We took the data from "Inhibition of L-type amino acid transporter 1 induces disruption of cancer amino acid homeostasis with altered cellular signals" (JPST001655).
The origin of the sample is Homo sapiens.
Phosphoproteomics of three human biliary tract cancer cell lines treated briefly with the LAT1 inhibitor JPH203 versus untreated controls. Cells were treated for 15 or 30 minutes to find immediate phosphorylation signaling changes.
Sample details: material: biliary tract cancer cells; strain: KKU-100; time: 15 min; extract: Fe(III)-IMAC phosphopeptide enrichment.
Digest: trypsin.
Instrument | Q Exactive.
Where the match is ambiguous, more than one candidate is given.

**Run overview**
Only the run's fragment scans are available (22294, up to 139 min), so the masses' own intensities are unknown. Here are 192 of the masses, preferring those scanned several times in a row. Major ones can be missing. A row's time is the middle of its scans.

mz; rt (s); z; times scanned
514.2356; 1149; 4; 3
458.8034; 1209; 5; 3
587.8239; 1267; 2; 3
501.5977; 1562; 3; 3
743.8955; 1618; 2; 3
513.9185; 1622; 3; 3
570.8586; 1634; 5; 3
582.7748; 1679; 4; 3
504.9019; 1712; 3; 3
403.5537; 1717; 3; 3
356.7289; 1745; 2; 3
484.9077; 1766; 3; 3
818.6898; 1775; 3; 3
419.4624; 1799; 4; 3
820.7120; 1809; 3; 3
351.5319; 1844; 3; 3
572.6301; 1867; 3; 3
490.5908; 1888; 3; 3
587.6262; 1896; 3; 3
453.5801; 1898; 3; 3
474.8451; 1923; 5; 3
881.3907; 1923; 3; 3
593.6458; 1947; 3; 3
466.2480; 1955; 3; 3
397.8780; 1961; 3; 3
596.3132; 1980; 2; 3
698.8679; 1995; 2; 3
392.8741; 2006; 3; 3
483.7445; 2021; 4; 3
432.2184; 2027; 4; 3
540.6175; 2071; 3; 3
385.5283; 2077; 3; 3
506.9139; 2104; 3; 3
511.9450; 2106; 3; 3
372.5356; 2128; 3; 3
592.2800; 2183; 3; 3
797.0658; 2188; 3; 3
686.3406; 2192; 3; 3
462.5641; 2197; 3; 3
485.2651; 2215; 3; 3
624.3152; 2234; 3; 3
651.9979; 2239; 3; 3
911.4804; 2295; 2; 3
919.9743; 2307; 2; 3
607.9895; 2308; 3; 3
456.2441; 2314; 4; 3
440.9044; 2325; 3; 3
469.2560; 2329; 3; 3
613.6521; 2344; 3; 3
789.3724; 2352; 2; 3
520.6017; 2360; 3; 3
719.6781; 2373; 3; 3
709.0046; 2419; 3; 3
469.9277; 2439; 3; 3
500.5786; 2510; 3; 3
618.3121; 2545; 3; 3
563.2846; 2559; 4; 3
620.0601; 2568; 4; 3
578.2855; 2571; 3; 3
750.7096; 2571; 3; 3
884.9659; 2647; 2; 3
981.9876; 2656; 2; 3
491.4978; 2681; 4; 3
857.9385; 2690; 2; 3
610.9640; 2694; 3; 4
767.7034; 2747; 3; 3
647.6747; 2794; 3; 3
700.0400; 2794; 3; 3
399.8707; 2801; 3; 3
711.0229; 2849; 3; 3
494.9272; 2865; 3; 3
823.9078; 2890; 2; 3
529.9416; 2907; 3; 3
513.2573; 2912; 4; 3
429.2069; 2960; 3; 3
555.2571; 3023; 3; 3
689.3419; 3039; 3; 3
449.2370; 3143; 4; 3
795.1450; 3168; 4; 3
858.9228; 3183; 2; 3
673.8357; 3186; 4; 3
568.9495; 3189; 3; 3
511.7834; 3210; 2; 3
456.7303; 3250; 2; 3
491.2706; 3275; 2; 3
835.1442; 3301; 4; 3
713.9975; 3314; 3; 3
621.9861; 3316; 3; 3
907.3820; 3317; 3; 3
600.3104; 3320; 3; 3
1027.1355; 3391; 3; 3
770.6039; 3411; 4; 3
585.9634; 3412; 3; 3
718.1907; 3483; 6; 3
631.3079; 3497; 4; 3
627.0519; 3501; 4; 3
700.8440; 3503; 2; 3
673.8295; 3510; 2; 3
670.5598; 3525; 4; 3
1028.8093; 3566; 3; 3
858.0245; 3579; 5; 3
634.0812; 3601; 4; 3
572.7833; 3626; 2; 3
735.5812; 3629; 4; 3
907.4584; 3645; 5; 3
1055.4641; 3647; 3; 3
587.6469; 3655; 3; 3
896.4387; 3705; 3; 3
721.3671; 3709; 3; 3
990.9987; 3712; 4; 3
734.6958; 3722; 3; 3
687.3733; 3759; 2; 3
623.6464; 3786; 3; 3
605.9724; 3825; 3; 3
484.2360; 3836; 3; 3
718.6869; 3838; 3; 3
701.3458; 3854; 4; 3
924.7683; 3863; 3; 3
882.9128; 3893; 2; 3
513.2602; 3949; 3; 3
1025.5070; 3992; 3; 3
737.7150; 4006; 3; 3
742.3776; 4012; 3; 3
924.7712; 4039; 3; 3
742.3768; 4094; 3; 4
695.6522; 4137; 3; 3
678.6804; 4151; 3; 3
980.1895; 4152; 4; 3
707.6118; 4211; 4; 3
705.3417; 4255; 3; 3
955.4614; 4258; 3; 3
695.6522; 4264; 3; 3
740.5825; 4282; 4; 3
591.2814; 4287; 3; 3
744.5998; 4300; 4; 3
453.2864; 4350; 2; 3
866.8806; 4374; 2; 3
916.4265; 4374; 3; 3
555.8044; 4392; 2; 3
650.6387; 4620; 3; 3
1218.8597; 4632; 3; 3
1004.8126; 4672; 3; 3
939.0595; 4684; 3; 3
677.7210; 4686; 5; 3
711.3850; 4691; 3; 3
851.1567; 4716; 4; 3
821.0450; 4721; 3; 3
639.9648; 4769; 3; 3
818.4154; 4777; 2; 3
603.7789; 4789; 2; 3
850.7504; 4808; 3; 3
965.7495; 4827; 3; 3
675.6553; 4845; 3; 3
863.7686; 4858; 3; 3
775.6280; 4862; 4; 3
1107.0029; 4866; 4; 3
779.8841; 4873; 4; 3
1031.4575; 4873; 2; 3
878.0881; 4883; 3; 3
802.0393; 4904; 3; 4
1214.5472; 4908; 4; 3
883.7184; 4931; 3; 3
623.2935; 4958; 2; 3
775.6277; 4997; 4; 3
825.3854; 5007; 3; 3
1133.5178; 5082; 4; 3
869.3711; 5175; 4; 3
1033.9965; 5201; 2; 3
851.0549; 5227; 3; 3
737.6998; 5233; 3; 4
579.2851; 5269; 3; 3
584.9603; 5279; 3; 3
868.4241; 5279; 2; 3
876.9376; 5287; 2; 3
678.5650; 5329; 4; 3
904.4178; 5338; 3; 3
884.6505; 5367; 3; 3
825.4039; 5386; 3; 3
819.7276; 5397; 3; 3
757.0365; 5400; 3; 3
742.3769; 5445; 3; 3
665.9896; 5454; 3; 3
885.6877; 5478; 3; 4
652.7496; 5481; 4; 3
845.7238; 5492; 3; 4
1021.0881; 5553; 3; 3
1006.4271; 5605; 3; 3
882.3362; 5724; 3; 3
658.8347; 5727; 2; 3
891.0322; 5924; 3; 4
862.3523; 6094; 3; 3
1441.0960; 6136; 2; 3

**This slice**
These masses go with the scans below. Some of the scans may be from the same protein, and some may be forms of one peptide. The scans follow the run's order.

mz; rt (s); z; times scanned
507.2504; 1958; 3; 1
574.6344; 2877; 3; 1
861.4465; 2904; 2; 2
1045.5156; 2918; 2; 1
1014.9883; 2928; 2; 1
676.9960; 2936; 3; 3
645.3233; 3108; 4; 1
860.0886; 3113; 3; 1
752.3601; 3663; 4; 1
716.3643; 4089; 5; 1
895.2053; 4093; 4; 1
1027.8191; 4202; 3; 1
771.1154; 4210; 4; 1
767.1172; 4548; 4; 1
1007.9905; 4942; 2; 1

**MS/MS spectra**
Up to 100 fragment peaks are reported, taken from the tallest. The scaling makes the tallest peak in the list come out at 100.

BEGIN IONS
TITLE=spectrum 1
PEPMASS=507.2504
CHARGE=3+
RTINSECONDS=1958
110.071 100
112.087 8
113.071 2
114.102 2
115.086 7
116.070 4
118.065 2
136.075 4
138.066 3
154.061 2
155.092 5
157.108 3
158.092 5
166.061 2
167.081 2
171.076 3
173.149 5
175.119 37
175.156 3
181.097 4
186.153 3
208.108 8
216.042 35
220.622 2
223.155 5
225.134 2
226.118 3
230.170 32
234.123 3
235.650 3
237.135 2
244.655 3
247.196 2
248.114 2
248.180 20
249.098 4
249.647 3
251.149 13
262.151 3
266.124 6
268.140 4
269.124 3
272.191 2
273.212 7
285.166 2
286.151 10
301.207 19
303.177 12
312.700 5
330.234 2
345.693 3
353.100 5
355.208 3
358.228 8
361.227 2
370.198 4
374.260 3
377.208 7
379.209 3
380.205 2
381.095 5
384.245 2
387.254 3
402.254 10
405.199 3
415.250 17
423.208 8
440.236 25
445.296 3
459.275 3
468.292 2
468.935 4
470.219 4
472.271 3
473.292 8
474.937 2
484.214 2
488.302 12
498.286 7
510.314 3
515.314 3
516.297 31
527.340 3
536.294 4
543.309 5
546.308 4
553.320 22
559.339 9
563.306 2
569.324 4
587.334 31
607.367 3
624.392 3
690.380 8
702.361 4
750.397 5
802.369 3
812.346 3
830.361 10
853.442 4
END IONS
Possible sequences:
  (tmt)-ANTAY(ph)HLHQR, 98%
Protein: Erbin (ERBIN, Q96RT1)
Peaks accounted for: 110.071 is imm(H); 175.119 is y1; 216.042 is imm(Y(ph)); 230.170 is cleaved tag; 516.297 is b3; 587.334 is b4; 440.236 is y3; 553.320 is y4; 301.207 is b1; 415.250 is b2; 251.149 is internal HL; 303.177 is y2; 488.302 is a3; 286.151 is y2-NH3; 830.361 is b5; 559.339 is a4; 112.087 is imm(R-NH3); 423.208 is y3-NH3; 690.380 is y5; 498.286 is b3-H2O; 273.212 is a1; 266.124 is internal HQ; 158.092 is y1-NH3; 353.100 is internal Y(ph)H-CO; 381.095 is internal Y(ph)H; 223.155 is internal HL-CO; 136.075 is imm(Y); 569.324 is b4-H2O; 536.294 is y4-NH3; 812.346 is b5-H2O; 345.693 is y5 2+; 802.369 is a5; 387.254 is a2; 379.209 is internal LHQ; 157.108 is y1-H2O; 484.214 is b6 2+; 285.166 is y2-H2O; 220.622 is y3 2+

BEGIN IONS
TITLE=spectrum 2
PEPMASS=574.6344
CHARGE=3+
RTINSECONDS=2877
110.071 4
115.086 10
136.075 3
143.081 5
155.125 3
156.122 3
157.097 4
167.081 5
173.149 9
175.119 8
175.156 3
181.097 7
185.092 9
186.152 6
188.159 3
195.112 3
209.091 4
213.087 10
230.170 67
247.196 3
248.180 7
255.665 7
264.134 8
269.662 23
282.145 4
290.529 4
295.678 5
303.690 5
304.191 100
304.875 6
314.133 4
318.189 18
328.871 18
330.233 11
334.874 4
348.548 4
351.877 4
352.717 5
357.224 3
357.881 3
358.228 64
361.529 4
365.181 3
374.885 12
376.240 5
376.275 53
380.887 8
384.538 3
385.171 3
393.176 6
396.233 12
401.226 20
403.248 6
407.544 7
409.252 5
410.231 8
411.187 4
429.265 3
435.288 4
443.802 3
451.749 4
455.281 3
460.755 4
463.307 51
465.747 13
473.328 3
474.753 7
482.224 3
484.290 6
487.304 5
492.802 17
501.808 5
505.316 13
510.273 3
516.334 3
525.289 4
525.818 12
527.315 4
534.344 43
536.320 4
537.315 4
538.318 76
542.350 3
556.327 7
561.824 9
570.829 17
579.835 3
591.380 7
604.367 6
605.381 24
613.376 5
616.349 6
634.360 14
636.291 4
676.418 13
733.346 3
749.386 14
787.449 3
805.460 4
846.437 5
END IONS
Possible sequences:
  (tmt)-QPT(ph)PPSEAAASK(tmt), 99%
Protein: Kinectin (KTN1, Q86UP2)
Peaks accounted for: 538.318 is b3-H3PO4; 230.170 is cleaved tag; 358.228 is b1; 376.275 is y1; 463.307 is y2; 534.344 is y3; 605.381 is y4; 676.418 is y5; 330.233 is a1; 264.134 is internal PPS-H2O; 411.187 is internal PPSE; 314.133 is internal PSE; 636.291 is b3; 805.460 is y6; 282.145 is internal PPS; 455.281 is b2; 733.346 is b4; 385.171 is internal PSEA; 516.334 is y3-H2O; 482.224 is internal PPSEA; 787.449 is y6-H2O

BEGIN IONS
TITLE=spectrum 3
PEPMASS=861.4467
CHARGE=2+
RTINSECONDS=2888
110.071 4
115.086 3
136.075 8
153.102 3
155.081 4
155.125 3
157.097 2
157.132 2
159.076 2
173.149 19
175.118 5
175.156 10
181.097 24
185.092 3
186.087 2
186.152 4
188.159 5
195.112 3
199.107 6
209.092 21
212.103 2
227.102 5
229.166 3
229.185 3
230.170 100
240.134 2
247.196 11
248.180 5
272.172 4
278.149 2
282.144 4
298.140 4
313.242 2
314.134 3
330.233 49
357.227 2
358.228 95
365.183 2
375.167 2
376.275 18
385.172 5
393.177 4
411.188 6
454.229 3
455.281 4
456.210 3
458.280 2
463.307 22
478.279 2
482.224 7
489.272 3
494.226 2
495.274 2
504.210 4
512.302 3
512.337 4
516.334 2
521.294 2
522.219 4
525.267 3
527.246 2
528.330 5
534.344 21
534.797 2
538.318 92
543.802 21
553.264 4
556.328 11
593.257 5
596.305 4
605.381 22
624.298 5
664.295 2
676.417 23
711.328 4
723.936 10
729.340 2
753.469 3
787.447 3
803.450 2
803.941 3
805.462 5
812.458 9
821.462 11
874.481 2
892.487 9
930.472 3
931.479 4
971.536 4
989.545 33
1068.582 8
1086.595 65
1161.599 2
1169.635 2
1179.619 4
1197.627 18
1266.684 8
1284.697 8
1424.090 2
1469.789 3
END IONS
Same neutral mass as scan 2, at another charge and at about the same time. Recurring here: that scan's b1, b2, y1, y2, y3, y4, y5 and y6.
Possible sequences:
  (tmt)-QPT(ph)PPSEAAASK(tmt), 99%
Protein: Kinectin (KTN1, Q86UP2)
Peaks accounted for: 230.170 is cleaved tag; 358.228 is b1; 538.318 is b3-H3PO4; 1086.595 is y9; 330.233 is a1; 989.545 is y8; 676.417 is y5; 463.307 is y2; 605.381 is y4; 534.344 is y3; 543.802 is y9 2+; 376.275 is y1; 892.487 is y7; 812.458 is p-H3PO4 2+; 1068.582 is y9-H2O; 1266.684 is y11-H3PO4; 482.224 is internal PPSEA; 411.188 is internal PPSE; 805.462 is y6; 385.172 is internal PSEA; 282.144 is internal PPS; 455.281 is b2; 971.536 is y8-H2O; 553.264 is internal PPSEAA; 185.092 is internal PS; 787.447 is y6-H2O; 456.210 is internal PSEAA; 314.134 is internal PSE; 195.112 is internal PP; 1169.635 is y10-H3PO4; 874.481 is y7-H2O; 159.076 is internal AS; 495.274 is y8 2+; 534.797 is y9-H2O 2+; 157.097 is internal PS-CO; 1161.599 is b10-H3PO4; 516.334 is y3-H2O; 527.246 is internal PSEAAA

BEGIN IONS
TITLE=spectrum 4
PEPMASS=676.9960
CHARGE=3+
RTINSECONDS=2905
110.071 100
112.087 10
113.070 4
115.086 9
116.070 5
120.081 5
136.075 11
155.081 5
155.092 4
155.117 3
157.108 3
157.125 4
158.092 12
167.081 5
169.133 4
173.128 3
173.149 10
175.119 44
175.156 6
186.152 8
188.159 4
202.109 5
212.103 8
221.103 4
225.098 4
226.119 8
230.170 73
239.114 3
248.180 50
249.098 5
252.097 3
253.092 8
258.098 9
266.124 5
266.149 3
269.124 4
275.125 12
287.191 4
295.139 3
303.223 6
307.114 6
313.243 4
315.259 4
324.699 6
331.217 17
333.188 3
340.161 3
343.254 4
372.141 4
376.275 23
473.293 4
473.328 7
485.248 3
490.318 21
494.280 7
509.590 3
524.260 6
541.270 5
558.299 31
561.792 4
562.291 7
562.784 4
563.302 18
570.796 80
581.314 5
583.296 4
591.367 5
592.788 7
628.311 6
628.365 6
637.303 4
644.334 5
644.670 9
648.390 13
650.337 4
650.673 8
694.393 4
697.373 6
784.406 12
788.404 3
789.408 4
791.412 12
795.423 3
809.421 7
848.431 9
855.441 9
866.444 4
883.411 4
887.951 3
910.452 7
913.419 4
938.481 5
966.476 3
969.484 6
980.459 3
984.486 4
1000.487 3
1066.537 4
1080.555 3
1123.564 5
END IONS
Possible sequences:
  (tmt)-TYS(ph)IDGPNASRPQSAR, 99%
Protein: Erbin (ERBIN, Q96RT1)
Peaks accounted for: 570.796 is y11 2+; 230.170 is cleaved tag; 175.119 is y1; 558.299 is y5; 563.302 is b3-H3PO4; 331.217 is b1; 791.412 is b5-H3PO4; 158.092 is y1-NH3; 784.406 is y7-NH3; 136.075 is imm(Y); 112.087 is imm(R-NH3); 644.670 is p-H3PO4 3+ iso1; 848.431 is b6-H3PO4; 855.441 is y8-NH3; 494.280 is b2; 969.484 is y9-NH3; 628.311 is y12 2+; 697.373 is y6-NH3; 303.223 is a1; 644.334 is p-H3PO4 3+; 541.270 is y5-NH3; 1123.564 is y11-NH3; 561.792 is y11-H2O 2+; 269.124 is internal GPN; 1066.537 is y10-NH3; 883.411 is b14-H2O 2+; 340.161 is internal GPNA; 333.188 is y3; 485.248 is y9-NH3 2+; 157.108 is y1-H2O

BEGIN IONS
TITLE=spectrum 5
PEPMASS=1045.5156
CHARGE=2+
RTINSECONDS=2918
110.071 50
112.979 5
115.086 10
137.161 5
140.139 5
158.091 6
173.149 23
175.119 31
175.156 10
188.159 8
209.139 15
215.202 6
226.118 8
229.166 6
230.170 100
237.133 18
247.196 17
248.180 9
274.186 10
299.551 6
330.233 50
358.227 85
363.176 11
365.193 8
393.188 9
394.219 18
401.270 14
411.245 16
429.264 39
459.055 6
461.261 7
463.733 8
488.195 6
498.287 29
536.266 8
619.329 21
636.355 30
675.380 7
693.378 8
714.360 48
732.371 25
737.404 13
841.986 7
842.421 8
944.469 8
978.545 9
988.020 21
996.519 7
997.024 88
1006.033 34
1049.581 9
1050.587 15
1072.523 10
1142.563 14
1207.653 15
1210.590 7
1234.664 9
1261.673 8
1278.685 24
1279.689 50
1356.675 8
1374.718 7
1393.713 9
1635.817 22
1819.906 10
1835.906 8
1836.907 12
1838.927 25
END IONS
Possible sequences:
  (tmt)-QAS(ph)TDAGTAGALTPQHVR, 70%
  (tmt)-QAST(ph)DAGTAGALTPQHVR, 25%
The peaks do not settle the modification site.
Protein: Transcriptional coactivator YAP1 (YAP1, P46937)
Peaks accounted for (first sequence): 230.170 is cleaved tag; 358.227 is b1; 330.233 is a1; 110.071 is imm(H); 714.360 is b5-H3PO4; 429.264 is b2; 175.119 is y1; 636.355 is y5; 498.287 is b3-H3PO4; 1278.685 is y13; 619.329 is y5-NH3; 237.133 is internal HV; 394.219 is y3-NH3; 411.245 is y3; 1207.653 is y12; 209.139 is internal HV-CO; 1142.563 is b11-H3PO4; 401.270 is a2; 737.404 is y6; 363.176 is internal PQH; 274.186 is y2; 978.545 is y9; 1393.713 is y14; 1049.581 is y10; 365.193 is internal QHV; 226.118 is internal PQ; 842.421 is b7-H3PO4; 996.519 is p-H3PO4 2+; 158.091 is y1-NH3

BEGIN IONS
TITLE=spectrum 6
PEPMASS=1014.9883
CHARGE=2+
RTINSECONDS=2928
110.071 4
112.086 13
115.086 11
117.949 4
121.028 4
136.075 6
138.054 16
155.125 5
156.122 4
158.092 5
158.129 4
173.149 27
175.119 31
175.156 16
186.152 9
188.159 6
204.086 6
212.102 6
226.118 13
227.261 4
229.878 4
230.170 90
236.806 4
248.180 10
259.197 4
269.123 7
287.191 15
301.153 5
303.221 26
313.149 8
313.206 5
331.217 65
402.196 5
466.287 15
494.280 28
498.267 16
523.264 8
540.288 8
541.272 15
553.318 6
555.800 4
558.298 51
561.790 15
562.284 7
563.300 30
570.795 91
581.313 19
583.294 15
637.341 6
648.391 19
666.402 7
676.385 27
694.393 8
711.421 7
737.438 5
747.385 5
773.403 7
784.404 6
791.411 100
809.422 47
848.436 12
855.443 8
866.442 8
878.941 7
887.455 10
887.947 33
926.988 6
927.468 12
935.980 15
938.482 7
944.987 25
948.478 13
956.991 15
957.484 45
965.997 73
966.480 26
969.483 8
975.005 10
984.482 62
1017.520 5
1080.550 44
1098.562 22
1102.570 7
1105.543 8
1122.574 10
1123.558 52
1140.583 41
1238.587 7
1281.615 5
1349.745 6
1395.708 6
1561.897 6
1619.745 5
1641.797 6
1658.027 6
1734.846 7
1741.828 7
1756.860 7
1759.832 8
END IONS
The same neutral mass as scan 4, in a different charge state and at about the same time. Shared peaks include that scan's b1, b2, y1, y5 and y11 2+.
Possible sequences:
  (tmt)-TYS(ph)IDGPNASRPQSAR, 99%
Protein: Erbin (ERBIN, Q96RT1)
Peaks accounted for: 791.411 is b5-H3PO4; 570.795 is y11 2+; 230.170 is cleaved tag; 965.997 is p-H3PO4 2+; 331.217 is b1; 1123.558 is y11-NH3; 558.298 is y5; 1140.583 is y11; 175.119 is y1; 563.300 is b3-H3PO4; 494.280 is b2; 676.385 is b4-H3PO4; 303.221 is a1; 466.287 is a2; 541.272 is y5-NH3; 561.790 is y11-H2O 2+; 112.086 is imm(R-NH3); 226.118 is internal PQ; 848.436 is b6-H3PO4; 1122.574 is y11-H2O; 855.443 is y8-NH3; 969.483 is y9-NH3; 540.288 is y5-H2O; 313.149 is internal PQS; 878.941 is b15-H3PO4 2+; 1238.587 is y12-NH3; 562.284 is y11-NH3 2+; 269.123 is internal GPN; 136.075 is imm(Y); 212.102 is internal PN; 784.404 is y7-NH3; 158.092 is y1-NH3

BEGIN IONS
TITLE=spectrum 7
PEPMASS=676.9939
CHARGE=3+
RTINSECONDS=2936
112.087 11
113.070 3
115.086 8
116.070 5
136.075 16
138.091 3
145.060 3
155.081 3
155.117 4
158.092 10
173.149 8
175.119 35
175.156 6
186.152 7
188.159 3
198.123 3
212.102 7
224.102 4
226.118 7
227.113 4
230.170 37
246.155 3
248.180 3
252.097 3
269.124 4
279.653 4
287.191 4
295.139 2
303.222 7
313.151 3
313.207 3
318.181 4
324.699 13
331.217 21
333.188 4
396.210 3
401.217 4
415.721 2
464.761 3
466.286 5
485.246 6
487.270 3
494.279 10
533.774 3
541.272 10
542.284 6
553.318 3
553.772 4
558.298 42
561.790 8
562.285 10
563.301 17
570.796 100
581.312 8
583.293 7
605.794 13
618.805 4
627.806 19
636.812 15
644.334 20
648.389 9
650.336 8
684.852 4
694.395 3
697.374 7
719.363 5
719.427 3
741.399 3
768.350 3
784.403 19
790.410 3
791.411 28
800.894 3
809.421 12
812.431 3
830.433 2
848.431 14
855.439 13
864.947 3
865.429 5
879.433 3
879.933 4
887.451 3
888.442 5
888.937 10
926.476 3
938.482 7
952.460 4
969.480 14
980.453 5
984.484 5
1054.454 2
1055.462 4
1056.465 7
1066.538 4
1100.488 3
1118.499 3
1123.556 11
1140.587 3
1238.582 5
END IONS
The same neutral mass as scan 6, in a different charge state and at about the same time. The peaks in common include scan 6's b1, b2, y1, y5, y11 and y11 2+.
Possible sequences:
  (tmt)-TYS(ph)IDGPNASRPQSAR, 99%
Protein: Erbin (ERBIN, Q96RT1)
Peaks accounted for: 570.796 is y11 2+; 558.298 is y5; 230.170 is cleaved tag; 175.119 is y1; 791.411 is b5-H3PO4; 331.217 is b1; 644.334 is p-H3PO4 3+; 784.403 is y7-NH3; 563.301 is b3-H3PO4; 136.075 is imm(Y); 848.431 is b6-H3PO4; 969.480 is y9-NH3; 855.439 is y8-NH3; 112.087 is imm(R-NH3); 1123.556 is y11-NH3; 158.092 is y1-NH3; 562.285 is y11-NH3 2+; 494.279 is b2; 541.272 is y5-NH3; 561.790 is y11-H2O 2+; 697.374 is y6-NH3; 303.222 is a1; 212.102 is internal PN; 226.118 is internal PQ; 485.246 is y9-NH3 2+; 542.284 is y10 2+; 466.286 is a2; 719.363 is y14-H3PO4 2+; 1238.582 is y12-NH3; 401.217 is y7 2+; 333.188 is y3; 269.124 is internal GPN; 684.852 is y13 2+; 1066.538 is y10-NH3; 279.653 is y5 2+; 246.155 is y2; 800.894 is y15-H3PO4 2+; 155.081 is internal GP; 313.151 is internal PQS; 1140.587 is y11; 768.350 is y14 2+; 533.774 is y10-NH3 2+; 198.123 is internal PQ-CO; 295.139 is internal PQS-H2O

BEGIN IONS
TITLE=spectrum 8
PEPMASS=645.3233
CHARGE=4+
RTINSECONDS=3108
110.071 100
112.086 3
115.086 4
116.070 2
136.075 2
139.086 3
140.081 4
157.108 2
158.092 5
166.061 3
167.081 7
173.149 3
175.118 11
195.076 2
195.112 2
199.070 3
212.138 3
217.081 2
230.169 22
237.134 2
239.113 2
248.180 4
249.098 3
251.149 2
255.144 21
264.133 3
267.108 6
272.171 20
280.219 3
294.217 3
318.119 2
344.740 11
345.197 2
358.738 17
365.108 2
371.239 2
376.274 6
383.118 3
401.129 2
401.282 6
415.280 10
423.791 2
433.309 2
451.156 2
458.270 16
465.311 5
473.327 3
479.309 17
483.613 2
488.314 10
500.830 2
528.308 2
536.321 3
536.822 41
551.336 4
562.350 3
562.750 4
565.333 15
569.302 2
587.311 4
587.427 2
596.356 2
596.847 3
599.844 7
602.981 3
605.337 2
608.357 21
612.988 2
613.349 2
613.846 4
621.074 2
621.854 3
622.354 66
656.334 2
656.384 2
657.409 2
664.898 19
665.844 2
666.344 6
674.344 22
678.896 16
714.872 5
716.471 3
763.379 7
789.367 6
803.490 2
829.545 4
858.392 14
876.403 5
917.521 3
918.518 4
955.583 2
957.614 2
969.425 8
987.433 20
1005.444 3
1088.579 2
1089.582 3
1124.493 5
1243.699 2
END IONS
Possible sequences:
  (tmt)-K(tmt)EIQN(deam)GNLHES(ph)DSESVPR, 90%
Protein: Kinectin (KTN1, Q86UP2)
Peaks accounted for: 110.071 is imm(H); 622.354 is b7 2+; 536.822 is b5 2+; 230.169 is cleaved tag; 674.344 is y6; 255.144 is y2-NH3; 272.171 is y2; 987.433 is y9-H3PO4; 358.738 is b2 2+; 479.309 is b4 2+; 678.896 is b8 2+; 458.270 is y4; 565.333 is b6 2+; 858.392 is y8-H3PO4; 175.118 is y1; 415.280 is b3 2+; 267.108 is internal HE; 789.367 is y7; 1124.493 is y10-H3PO4; 158.092 is y1-NH3; 829.545 is b3; 562.750 is y10-H3PO4 2+; 613.846 is b7-NH3 2+; 587.311 is y5; 249.098 is internal HE-H2O; 716.471 is b2; 199.070 is internal SE-H2O; 112.086 is imm(R-NH3); 294.217 is b1 2+; 1243.699 is b7; 528.308 is b5-NH3 2+; 957.614 is b4; 217.081 is internal SE; 371.239 is y3; 251.149 is internal LH; 569.302 is y5-H2O; 239.113 is internal HE-CO; 656.334 is y6-H2O; 587.427 is b1; 613.349 is b7-H2O 2+; 157.108 is y1-H2O

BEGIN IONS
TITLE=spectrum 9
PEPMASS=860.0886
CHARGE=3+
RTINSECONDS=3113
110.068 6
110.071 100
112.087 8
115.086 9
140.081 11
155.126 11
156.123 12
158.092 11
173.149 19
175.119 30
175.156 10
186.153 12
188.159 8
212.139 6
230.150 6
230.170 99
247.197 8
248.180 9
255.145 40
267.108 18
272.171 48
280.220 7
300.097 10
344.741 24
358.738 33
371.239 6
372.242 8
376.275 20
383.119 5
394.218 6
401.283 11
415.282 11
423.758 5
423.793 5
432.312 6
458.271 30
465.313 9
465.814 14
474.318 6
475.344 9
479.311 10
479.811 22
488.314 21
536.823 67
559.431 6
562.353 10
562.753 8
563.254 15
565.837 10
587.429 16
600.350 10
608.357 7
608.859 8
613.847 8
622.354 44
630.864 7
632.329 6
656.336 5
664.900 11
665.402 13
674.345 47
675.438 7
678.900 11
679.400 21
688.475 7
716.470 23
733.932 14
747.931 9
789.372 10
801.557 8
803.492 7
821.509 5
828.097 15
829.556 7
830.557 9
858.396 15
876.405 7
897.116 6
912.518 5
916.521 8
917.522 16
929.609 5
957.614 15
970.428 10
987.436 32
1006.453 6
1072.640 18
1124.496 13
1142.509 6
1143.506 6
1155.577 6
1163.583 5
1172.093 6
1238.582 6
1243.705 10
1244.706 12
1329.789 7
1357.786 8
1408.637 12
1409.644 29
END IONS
Same neutral mass as scan 8, at another charge and at about the same time. Recurring here: scan 8's b7 2+, b8 2+, y1, y2, y3, y4, y6 and y7.
Possible sequences:
  (tmt)-K(tmt)EIQN(deam)GNLHES(ph)DSESVPR, 90%
Protein: Kinectin (KTN1, Q86UP2)
Peaks accounted for: 110.071 is imm(H); 230.170 is cleaved tag; 536.823 is b5 2+; 272.171 is y2; 674.345 is y6; 622.354 is b7 2+; 255.145 is y2-NH3; 358.738 is b2 2+; 987.436 is y9-H3PO4; 458.271 is y4; 175.119 is y1; 716.470 is b2; 267.108 is internal HE; 1072.640 is b5; 587.429 is b1; 957.614 is b4; 858.396 is y8-H3PO4; 1124.496 is y10-H3PO4; 1408.637 is y13-H3PO4; 1244.706 is b7 iso1; 158.092 is y1-NH3; 415.282 is b3 2+; 678.900 is b8 2+; 479.311 is b4 2+; 1243.705 is b7; 789.372 is y7; 112.087 is imm(R-NH3); 613.847 is b7-NH3 2+; 801.557 is a3; 562.753 is y10-H3PO4 2+; 688.475 is a2; 829.556 is b3; 559.431 is a1; 371.239 is y3; 656.336 is y6-H2O

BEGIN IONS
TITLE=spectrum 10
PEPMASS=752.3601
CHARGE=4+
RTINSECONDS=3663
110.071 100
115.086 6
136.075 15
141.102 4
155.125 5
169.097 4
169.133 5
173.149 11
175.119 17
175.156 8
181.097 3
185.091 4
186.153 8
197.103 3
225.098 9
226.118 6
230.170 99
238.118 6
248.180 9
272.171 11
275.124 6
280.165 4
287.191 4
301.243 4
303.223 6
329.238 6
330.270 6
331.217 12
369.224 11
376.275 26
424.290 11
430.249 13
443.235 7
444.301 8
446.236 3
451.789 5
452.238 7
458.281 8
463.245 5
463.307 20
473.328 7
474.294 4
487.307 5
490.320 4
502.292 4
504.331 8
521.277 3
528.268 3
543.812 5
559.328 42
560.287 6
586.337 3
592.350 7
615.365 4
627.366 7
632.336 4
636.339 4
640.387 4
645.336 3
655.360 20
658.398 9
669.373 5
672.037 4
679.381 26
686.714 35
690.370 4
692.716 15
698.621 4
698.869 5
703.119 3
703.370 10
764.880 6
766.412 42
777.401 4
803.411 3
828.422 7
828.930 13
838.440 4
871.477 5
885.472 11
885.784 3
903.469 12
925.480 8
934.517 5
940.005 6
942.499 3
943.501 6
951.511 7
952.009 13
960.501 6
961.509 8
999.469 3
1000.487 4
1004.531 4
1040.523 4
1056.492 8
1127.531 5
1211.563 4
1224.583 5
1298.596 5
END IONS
Possible sequences:
  (tmt)-TLDVS(ph)T(ph)DEEDK(tmt)IHHSSESK(tmt) isolated at M+2, 99%
Protein: Intron Large complex component GCFC2 (GCFC2, P16383)
Peaks accounted for: 110.071 is imm(H); 230.170 is cleaved tag; 766.412 is y5; 559.328 is b3; 679.381 is y4; 376.275 is y1; 463.307 is y2; 331.217 is b1; 903.469 is y6; 658.398 is b4; 444.301 is b2; 452.238 is y6 2+; 443.235 is y6-H2O 2+; 592.350 is y3; 303.223 is a1; 1040.523 is y7; 640.387 is b4-H2O; 942.499 is y12 2+

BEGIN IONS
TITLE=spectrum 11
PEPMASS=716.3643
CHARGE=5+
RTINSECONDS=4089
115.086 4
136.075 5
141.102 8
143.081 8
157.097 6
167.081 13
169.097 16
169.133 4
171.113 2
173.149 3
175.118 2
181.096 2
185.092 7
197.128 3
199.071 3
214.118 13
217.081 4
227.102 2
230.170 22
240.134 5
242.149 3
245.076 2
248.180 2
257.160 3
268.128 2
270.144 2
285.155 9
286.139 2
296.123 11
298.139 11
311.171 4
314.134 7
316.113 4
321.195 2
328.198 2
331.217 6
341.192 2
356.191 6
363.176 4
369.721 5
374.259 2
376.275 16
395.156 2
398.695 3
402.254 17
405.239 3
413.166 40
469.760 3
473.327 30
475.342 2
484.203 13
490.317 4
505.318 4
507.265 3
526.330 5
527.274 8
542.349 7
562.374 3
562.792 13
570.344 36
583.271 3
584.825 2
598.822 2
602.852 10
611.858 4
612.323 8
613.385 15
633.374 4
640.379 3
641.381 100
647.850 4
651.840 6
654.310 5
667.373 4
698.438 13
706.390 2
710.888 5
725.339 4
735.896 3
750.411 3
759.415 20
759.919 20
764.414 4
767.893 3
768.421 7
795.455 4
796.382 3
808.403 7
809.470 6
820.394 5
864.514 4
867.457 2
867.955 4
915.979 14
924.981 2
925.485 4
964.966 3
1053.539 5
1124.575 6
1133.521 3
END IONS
Possible sequences:
  (tmt)-TAPAAPAEDAVAAAAAAPSEPSEPSRPS(ph)PQPK(tmt), 85%
  (tmt)-TAPAAPAEDAVAAAAAAPSEPSEPS(ph)RPSPQPK(tmt), 10%
The peaks do not settle the modification site.
Protein: Pleckstrin homology-like domain family A member 2 (PHLDA2, Q53GA4)
Peaks accounted for (first sequence): 641.381 is b5; 413.166 is internal PAED; 570.344 is b4; 473.327 is y2; 230.170 is cleaved tag; 759.919 is y12-H3PO4 2+ iso1; 759.415 is y12-H3PO4 2+; 402.254 is b2; 376.275 is y1; 169.097 is internal AP; 613.385 is a5; 915.979 is y15-H3PO4 2+; 484.203 is internal PAEDA; 214.118 is internal AAA; 698.438 is y4; 167.081 is internal PS-H2O; 298.139 is internal PAE; 296.123 is internal PSE-H2O; 602.852 is y9-H3PO4 2+; 285.155 is internal AAAA; 143.081 is internal AA; 141.102 is internal AP-CO; 542.349 is a4; 314.134 is internal PSE; 808.403 is y12 2+; 185.092 is internal PS; 651.840 is y9 2+; 1124.575 is b10; 331.217 is b1; 157.097 is internal PS-CO; 809.470 is b7; 710.888 is y11-H3PO4 2+; 240.134 is internal APA; 1053.539 is b9; 115.086 is internal AA-CO; 667.373 is y10-H3PO4 2+; 217.081 is internal SE; 311.171 is internal APAA; 316.113 is internal AED; 867.955 is y14-H3PO4 2+ iso1; 864.514 is y6-H3PO4; 583.271 is internal PAEDAV; 199.071 is internal SE-H2O; 964.966 is y15 2+; 242.149 is internal AVA; 286.139 is internal DAV; 867.457 is y14-H3PO4 2+; 374.259 is a2; 171.113 is internal AV; 341.192 is internal PSR; 245.076 is internal ED; 227.102 is internal EP

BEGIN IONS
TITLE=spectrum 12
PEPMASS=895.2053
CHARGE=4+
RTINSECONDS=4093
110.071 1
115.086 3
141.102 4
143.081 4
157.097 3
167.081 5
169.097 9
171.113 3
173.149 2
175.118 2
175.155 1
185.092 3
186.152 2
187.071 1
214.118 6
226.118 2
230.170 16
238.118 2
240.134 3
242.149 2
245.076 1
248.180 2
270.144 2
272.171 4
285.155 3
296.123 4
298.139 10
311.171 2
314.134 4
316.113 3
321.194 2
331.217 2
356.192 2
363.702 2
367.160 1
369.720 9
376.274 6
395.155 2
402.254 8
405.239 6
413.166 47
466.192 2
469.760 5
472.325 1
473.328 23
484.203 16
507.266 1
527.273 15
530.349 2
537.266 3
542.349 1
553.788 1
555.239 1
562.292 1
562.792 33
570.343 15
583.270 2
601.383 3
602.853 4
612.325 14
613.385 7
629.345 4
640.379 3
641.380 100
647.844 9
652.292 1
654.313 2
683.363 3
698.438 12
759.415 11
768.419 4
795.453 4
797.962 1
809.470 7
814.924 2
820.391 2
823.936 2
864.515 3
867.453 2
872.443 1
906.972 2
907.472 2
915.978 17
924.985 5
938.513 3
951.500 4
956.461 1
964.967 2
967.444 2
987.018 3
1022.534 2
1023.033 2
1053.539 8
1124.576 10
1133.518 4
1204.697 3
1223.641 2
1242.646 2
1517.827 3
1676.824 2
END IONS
Same neutral mass as scan 11, in a different charge state and at about the same time. Recurring here: scan 11's b5, b7, b9, b10, y1, y2, y4 and y15 2+.
Possible sequences:
  (tmt)-TAPAAPAEDAVAAAAAAPSEPSEPSRPS(ph)PQPK(tmt), 85%
  (tmt)-TAPAAPAEDAVAAAAAAPSEPSEPS(ph)RPSPQPK(tmt), 15%
The peaks do not settle the modification site.
Protein: Pleckstrin homology-like domain family A member 2 (PHLDA2, Q53GA4)
Peaks accounted for (first sequence): 641.380 is b5; 413.166 is internal PAED; 473.328 is y2; 915.978 is y15-H3PO4 2+; 484.203 is internal PAEDA; 230.170 is cleaved tag; 570.343 is b4; 698.438 is y4; 759.415 is y12-H3PO4 2+; 1124.576 is b10; 298.139 is internal PAE; 169.097 is internal AP; 1053.539 is b9; 402.254 is b2; 809.470 is b7; 613.385 is a5; 214.118 is internal AAA; 376.274 is y1; 167.081 is internal PS-H2O; 296.123 is internal PSE-H2O; 602.853 is y9-H3PO4 2+; 314.134 is internal PSE; 143.081 is internal AA; 951.500 is y16-H3PO4 2+; 141.102 is internal AP-CO; 185.092 is internal PS; 285.155 is internal AAAA; 240.134 is internal APA; 601.383 is y3; 864.515 is y6-H3PO4; 1204.697 is y9-H3PO4; 171.113 is internal AV; 157.097 is internal PS-CO; 938.513 is b8; 987.018 is y17-H3PO4 2+; 316.113 is internal AED; 537.266 is internal PAAPAE; 115.086 is internal AA-CO; 1517.827 is y12-H3PO4; 1023.033 is y18-H3PO4 2+ iso1; 331.217 is b1; 964.967 is y15 2+; 823.936 is y13-H3PO4 2+; 1223.641 is b11; 226.118 is internal PQ; 311.171 is internal APAA; 242.149 is internal AVA; 583.270 is internal PAEDAV; 867.453 is y14-H3PO4 2+; 1022.534 is y18-H3PO4 2+; 542.349 is a4; 956.461 is y15-NH3 2+; 187.071 is internal DA; 245.076 is internal ED

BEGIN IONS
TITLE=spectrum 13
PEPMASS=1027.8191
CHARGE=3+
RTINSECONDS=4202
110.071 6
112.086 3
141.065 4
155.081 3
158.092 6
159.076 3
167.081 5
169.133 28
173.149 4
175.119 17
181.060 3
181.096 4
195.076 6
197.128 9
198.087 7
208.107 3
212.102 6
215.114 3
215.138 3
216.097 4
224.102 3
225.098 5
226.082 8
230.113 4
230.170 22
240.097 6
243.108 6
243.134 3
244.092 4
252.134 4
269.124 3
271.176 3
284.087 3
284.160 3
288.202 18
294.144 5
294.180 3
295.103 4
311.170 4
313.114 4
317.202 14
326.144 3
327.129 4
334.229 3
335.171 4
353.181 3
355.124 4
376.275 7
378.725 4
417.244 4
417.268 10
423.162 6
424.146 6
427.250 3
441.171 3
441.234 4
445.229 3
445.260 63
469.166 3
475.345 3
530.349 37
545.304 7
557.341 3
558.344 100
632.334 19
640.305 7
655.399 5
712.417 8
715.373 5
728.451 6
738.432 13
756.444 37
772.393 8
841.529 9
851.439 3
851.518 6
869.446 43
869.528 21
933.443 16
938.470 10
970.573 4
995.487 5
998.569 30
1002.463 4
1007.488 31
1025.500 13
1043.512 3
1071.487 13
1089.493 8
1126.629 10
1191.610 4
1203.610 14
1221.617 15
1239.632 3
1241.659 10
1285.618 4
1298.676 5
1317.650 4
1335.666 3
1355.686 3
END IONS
Possible sequences:
  (tmt)-SQLPTLEQDGGTQNPVSS(ph)PGM(ox)SQELR, 95%
Protein: Transcriptional coactivator YAP1 (YAP1, P46937)
Peaks accounted for: 558.344 is b3; 445.260 is b2; 869.446 is y8-CH4SO; 530.349 is a3; 756.444 is b5; 998.569 is b7; 169.133 is internal PV-CO; 230.170 is cleaved tag; 869.528 is b6; 632.334 is y5; 288.202 is y2; 175.119 is y1; 933.443 is y8; 317.202 is b1; 738.432 is b5-H2O; 1126.629 is b8; 417.268 is a2; 1241.659 is b9; 841.529 is a6; 197.128 is internal PV; 1089.493 is y10-H3PO4; 772.393 is y7-CH4SO; 545.304 is y4; 198.087 is internal SQ-H2O; 212.102 is internal NP; 728.451 is a5; 851.518 is b6-H2O; 158.092 is y1-NH3; 243.108 is internal QN; 1298.676 is b10; 655.399 is b4; 715.373 is y6-CH4SO; 311.170 is internal NPV; 230.113 is internal TQ; 141.065 is internal GT-H2O; 1285.618 is y12-H3PO4; 417.244 is y3; 1002.463 is y9-H3PO4; 216.097 is internal SQ; 970.573 is a7; 441.234 is internal PTLE; 244.092 is internal QD; 271.176 is y2-NH3; 215.114 is internal QN-CO; 159.076 is internal GT; 215.138 is internal TL; 155.081 is internal PG; 112.086 is imm(R-NH3); 243.134 is internal LE; 284.160 is internal PVS; 427.250 is b2-H2O; 1355.686 is b11

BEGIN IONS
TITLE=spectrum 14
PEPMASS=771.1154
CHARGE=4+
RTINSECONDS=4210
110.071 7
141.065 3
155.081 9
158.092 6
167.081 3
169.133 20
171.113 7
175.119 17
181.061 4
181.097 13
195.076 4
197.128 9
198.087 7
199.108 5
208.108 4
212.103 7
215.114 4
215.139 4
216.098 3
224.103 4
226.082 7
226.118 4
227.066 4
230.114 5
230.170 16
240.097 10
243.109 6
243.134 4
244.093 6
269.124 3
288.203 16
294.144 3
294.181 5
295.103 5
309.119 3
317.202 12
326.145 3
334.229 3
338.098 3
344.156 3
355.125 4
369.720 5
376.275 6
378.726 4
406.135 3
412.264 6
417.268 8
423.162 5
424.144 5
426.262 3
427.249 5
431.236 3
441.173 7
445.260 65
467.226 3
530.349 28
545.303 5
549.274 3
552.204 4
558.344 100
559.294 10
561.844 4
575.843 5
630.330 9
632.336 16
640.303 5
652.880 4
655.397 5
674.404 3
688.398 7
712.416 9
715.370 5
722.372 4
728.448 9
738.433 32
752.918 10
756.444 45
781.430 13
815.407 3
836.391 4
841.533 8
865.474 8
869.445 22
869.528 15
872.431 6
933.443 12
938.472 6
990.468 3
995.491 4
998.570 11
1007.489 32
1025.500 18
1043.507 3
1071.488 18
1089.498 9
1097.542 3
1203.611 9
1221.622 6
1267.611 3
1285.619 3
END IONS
Same neutral mass as scan 13, in a different charge state and at about the same time. Shared peaks include scan 13's b5, b6, b7, y1, y2, y4, y5 and y8.
Possible sequences:
  (tmt)-SQLPTLEQDGGTQNPVSS(ph)PGM(ox)SQELR, 75%
  (tmt)-SQLPTLEQDGGTQNPVS(ph)SPGM(ox)SQELR, 20%
The peaks do not settle the modification site.
Protein: Transcriptional coactivator YAP1 (YAP1, P46937)
Peaks accounted for (first sequence): 558.344 is b3; 445.260 is b2; 756.444 is b5; 738.433 is b5-H2O; 530.349 is a3; 869.445 is y8-CH4SO; 169.133 is internal PV-CO; 175.119 is y1; 288.203 is y2; 230.170 is cleaved tag; 632.336 is y5; 869.528 is b6; 181.097 is internal PT-H2O; 933.443 is y8; 317.202 is b1; 998.570 is b7; 155.081 is internal PG; 197.128 is internal PV; 1089.498 is y10-H3PO4; 728.448 is a5; 841.533 is a6; 417.268 is a2; 198.087 is internal SQ-H2O; 212.103 is internal NP; 171.113 is internal PT-CO; 244.093 is internal QD; 243.109 is internal QN; 158.092 is y1-NH3; 545.303 is y4; 715.370 is y6-CH4SO; 199.108 is internal PT; 427.249 is b2-H2O; 230.114 is internal TQ; 655.397 is b4; 836.391 is y7; 243.134 is internal LE; 215.139 is internal TL; 215.114 is internal QN-CO; 216.098 is internal SQ; 467.226 is y8 2+; 326.145 is internal TQN-H2O; 1285.619 is y12-H3PO4; 344.156 is internal TQN

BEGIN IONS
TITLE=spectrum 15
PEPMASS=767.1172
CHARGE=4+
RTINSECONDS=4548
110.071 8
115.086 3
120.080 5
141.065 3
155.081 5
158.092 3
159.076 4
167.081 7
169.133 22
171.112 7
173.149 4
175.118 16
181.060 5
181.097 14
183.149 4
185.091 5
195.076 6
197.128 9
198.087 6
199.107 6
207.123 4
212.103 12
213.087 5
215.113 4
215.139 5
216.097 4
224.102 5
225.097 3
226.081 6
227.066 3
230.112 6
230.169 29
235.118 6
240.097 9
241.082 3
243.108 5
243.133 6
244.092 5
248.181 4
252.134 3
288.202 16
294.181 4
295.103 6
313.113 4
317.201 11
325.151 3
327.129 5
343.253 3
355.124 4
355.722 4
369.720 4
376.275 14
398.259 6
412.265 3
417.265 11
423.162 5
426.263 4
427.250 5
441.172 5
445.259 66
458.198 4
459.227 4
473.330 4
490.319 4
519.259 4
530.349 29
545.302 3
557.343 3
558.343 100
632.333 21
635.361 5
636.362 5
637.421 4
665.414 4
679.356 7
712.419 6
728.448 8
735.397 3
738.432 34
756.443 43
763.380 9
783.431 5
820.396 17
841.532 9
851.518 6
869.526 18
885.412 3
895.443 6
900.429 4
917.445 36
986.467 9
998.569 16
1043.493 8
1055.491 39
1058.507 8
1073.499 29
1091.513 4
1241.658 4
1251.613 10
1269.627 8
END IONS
Relative to scan 13, the neutral mass is about 16.00 Da lighter. Shared peaks include scan 13's b5, b6, b7, b9, y1, y2, y4 and y5. Shifted by that mass: that scan's y8 to 917.445.
Possible sequences:
  (tmt)-SQLPTLEQDGGTQNPVSS(ph)PGMSQELR, 90%
  (tmt)-SQLPTLEQDGGTQNPVS(ph)SPGMSQELR, 5%
The peaks do not settle the modification site.
Protein: Transcriptional coactivator YAP1 (YAP1, P46937)
Peaks accounted for (first sequence): 558.343 is b3; 445.259 is b2; 756.443 is b5; 917.445 is y8; 738.432 is b5-H2O; 230.169 is cleaved tag; 1073.499 is y10-H3PO4; 530.349 is a3; 169.133 is internal PV-CO; 632.333 is y5; 869.526 is b6; 820.396 is y7; 288.202 is y2; 998.569 is b7; 175.118 is y1; 181.097 is internal PT-H2O; 212.103 is internal NP; 317.201 is b1; 417.265 is a2; 986.467 is y9-H3PO4; 841.532 is a6; 763.380 is y6; 197.128 is internal PV; 728.448 is a5; 1269.627 is y12-H3PO4; 171.112 is internal PT-CO; 243.133 is internal LE; 230.112 is internal TQ; 198.087 is internal SQ-H2O; 199.107 is internal PT; 851.518 is b6-H2O; 244.092 is internal QD; 243.108 is internal QN; 155.081 is internal PG; 215.139 is internal TL; 427.250 is b2-H2O; 159.076 is internal GT; 216.097 is internal SQ; 1241.658 is b9; 459.227 is y8 2+; 900.429 is y8-NH3; 215.113 is internal QN-CO; 141.065 is internal GT-H2O; 158.092 is y1-NH3; 545.302 is y4

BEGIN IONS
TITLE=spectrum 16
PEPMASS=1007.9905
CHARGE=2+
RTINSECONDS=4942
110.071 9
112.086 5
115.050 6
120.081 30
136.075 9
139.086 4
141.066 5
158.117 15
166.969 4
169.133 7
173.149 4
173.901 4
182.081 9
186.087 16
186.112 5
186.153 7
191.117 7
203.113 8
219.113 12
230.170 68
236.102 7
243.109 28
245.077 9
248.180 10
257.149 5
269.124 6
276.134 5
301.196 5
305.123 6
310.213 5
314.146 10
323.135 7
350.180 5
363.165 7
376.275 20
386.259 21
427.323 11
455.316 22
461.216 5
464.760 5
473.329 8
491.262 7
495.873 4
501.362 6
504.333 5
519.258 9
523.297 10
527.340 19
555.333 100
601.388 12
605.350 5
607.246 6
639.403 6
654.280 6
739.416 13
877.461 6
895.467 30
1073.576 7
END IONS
Possible sequences: no confident match

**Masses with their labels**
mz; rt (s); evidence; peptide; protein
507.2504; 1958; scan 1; (tmt)-ANTAY(ph)HLHQR; ERBIN
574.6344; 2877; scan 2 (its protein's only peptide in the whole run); (tmt)-QPT(ph)PPSEAAASK(tmt); KTN1 (rests on one peptide)
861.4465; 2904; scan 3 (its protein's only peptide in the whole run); (tmt)-QPT(ph)PPSEAAASK(tmt); KTN1 (rests on one peptide)
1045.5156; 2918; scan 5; (tmt)-QAS(ph)TDAGTAGALTPQHVR (site uncertain); YAP1
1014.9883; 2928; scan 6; (tmt)-TYS(ph)IDGPNASRPQSAR; ERBIN
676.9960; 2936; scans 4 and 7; (tmt)-TYS(ph)IDGPNASRPQSAR; ERBIN
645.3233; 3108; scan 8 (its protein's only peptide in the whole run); (tmt)-K(tmt)EIQN(deam)GNLHES(ph)DSESVPR; KTN1 (rests on one peptide)
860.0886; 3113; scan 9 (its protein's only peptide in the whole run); (tmt)-K(tmt)EIQN(deam)GNLHES(ph)DSESVPR; KTN1 (rests on one peptide)
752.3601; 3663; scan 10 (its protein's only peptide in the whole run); (tmt)-TLDVS(ph)T(ph)DEEDK(tmt)IHHSSESK(tmt) isolated at M+2; GCFC2 (rests on one peptide)
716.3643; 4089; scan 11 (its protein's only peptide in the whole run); (tmt)-TAPAAPAEDAVAAAAAAPSEPSEPSRPS(ph)PQPK(tmt) (site uncertain); PHLDA2 (rests on one peptide)
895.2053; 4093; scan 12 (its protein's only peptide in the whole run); (tmt)-TAPAAPAEDAVAAAAAAPSEPSEPSRPS(ph)PQPK(tmt) (site uncertain); PHLDA2 (rests on one peptide)
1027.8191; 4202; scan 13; (tmt)-SQLPTLEQDGGTQNPVSS(ph)PGM(ox)SQELR; YAP1
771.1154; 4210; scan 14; (tmt)-SQLPTLEQDGGTQNPVSS(ph)PGM(ox)SQELR (site uncertain); YAP1
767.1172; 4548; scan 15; (tmt)-SQLPTLEQDGGTQNPVSS(ph)PGMSQELR (site uncertain); YAP1
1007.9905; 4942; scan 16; unassigned; -

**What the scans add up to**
- Scans 1, 4, 6 and 7: 2 peptides of Erbin (ERBIN, Q96RT1). These scans cover residues 1038-1047 and 1131-1146 of its 1412 residues.
- Scans 2, 3, 8 and 9: 2 peptides of Kinectin (KTN1, Q86UP2). These scans cover residues 65-82 and 151-162 of its 1357 residues.
- Scans 5, 13, 14 and 15: 2 peptides of Transcriptional coactivator YAP1 (YAP1, P46937). These scans cover residues 107-124 and 350-375 of its 504 residues.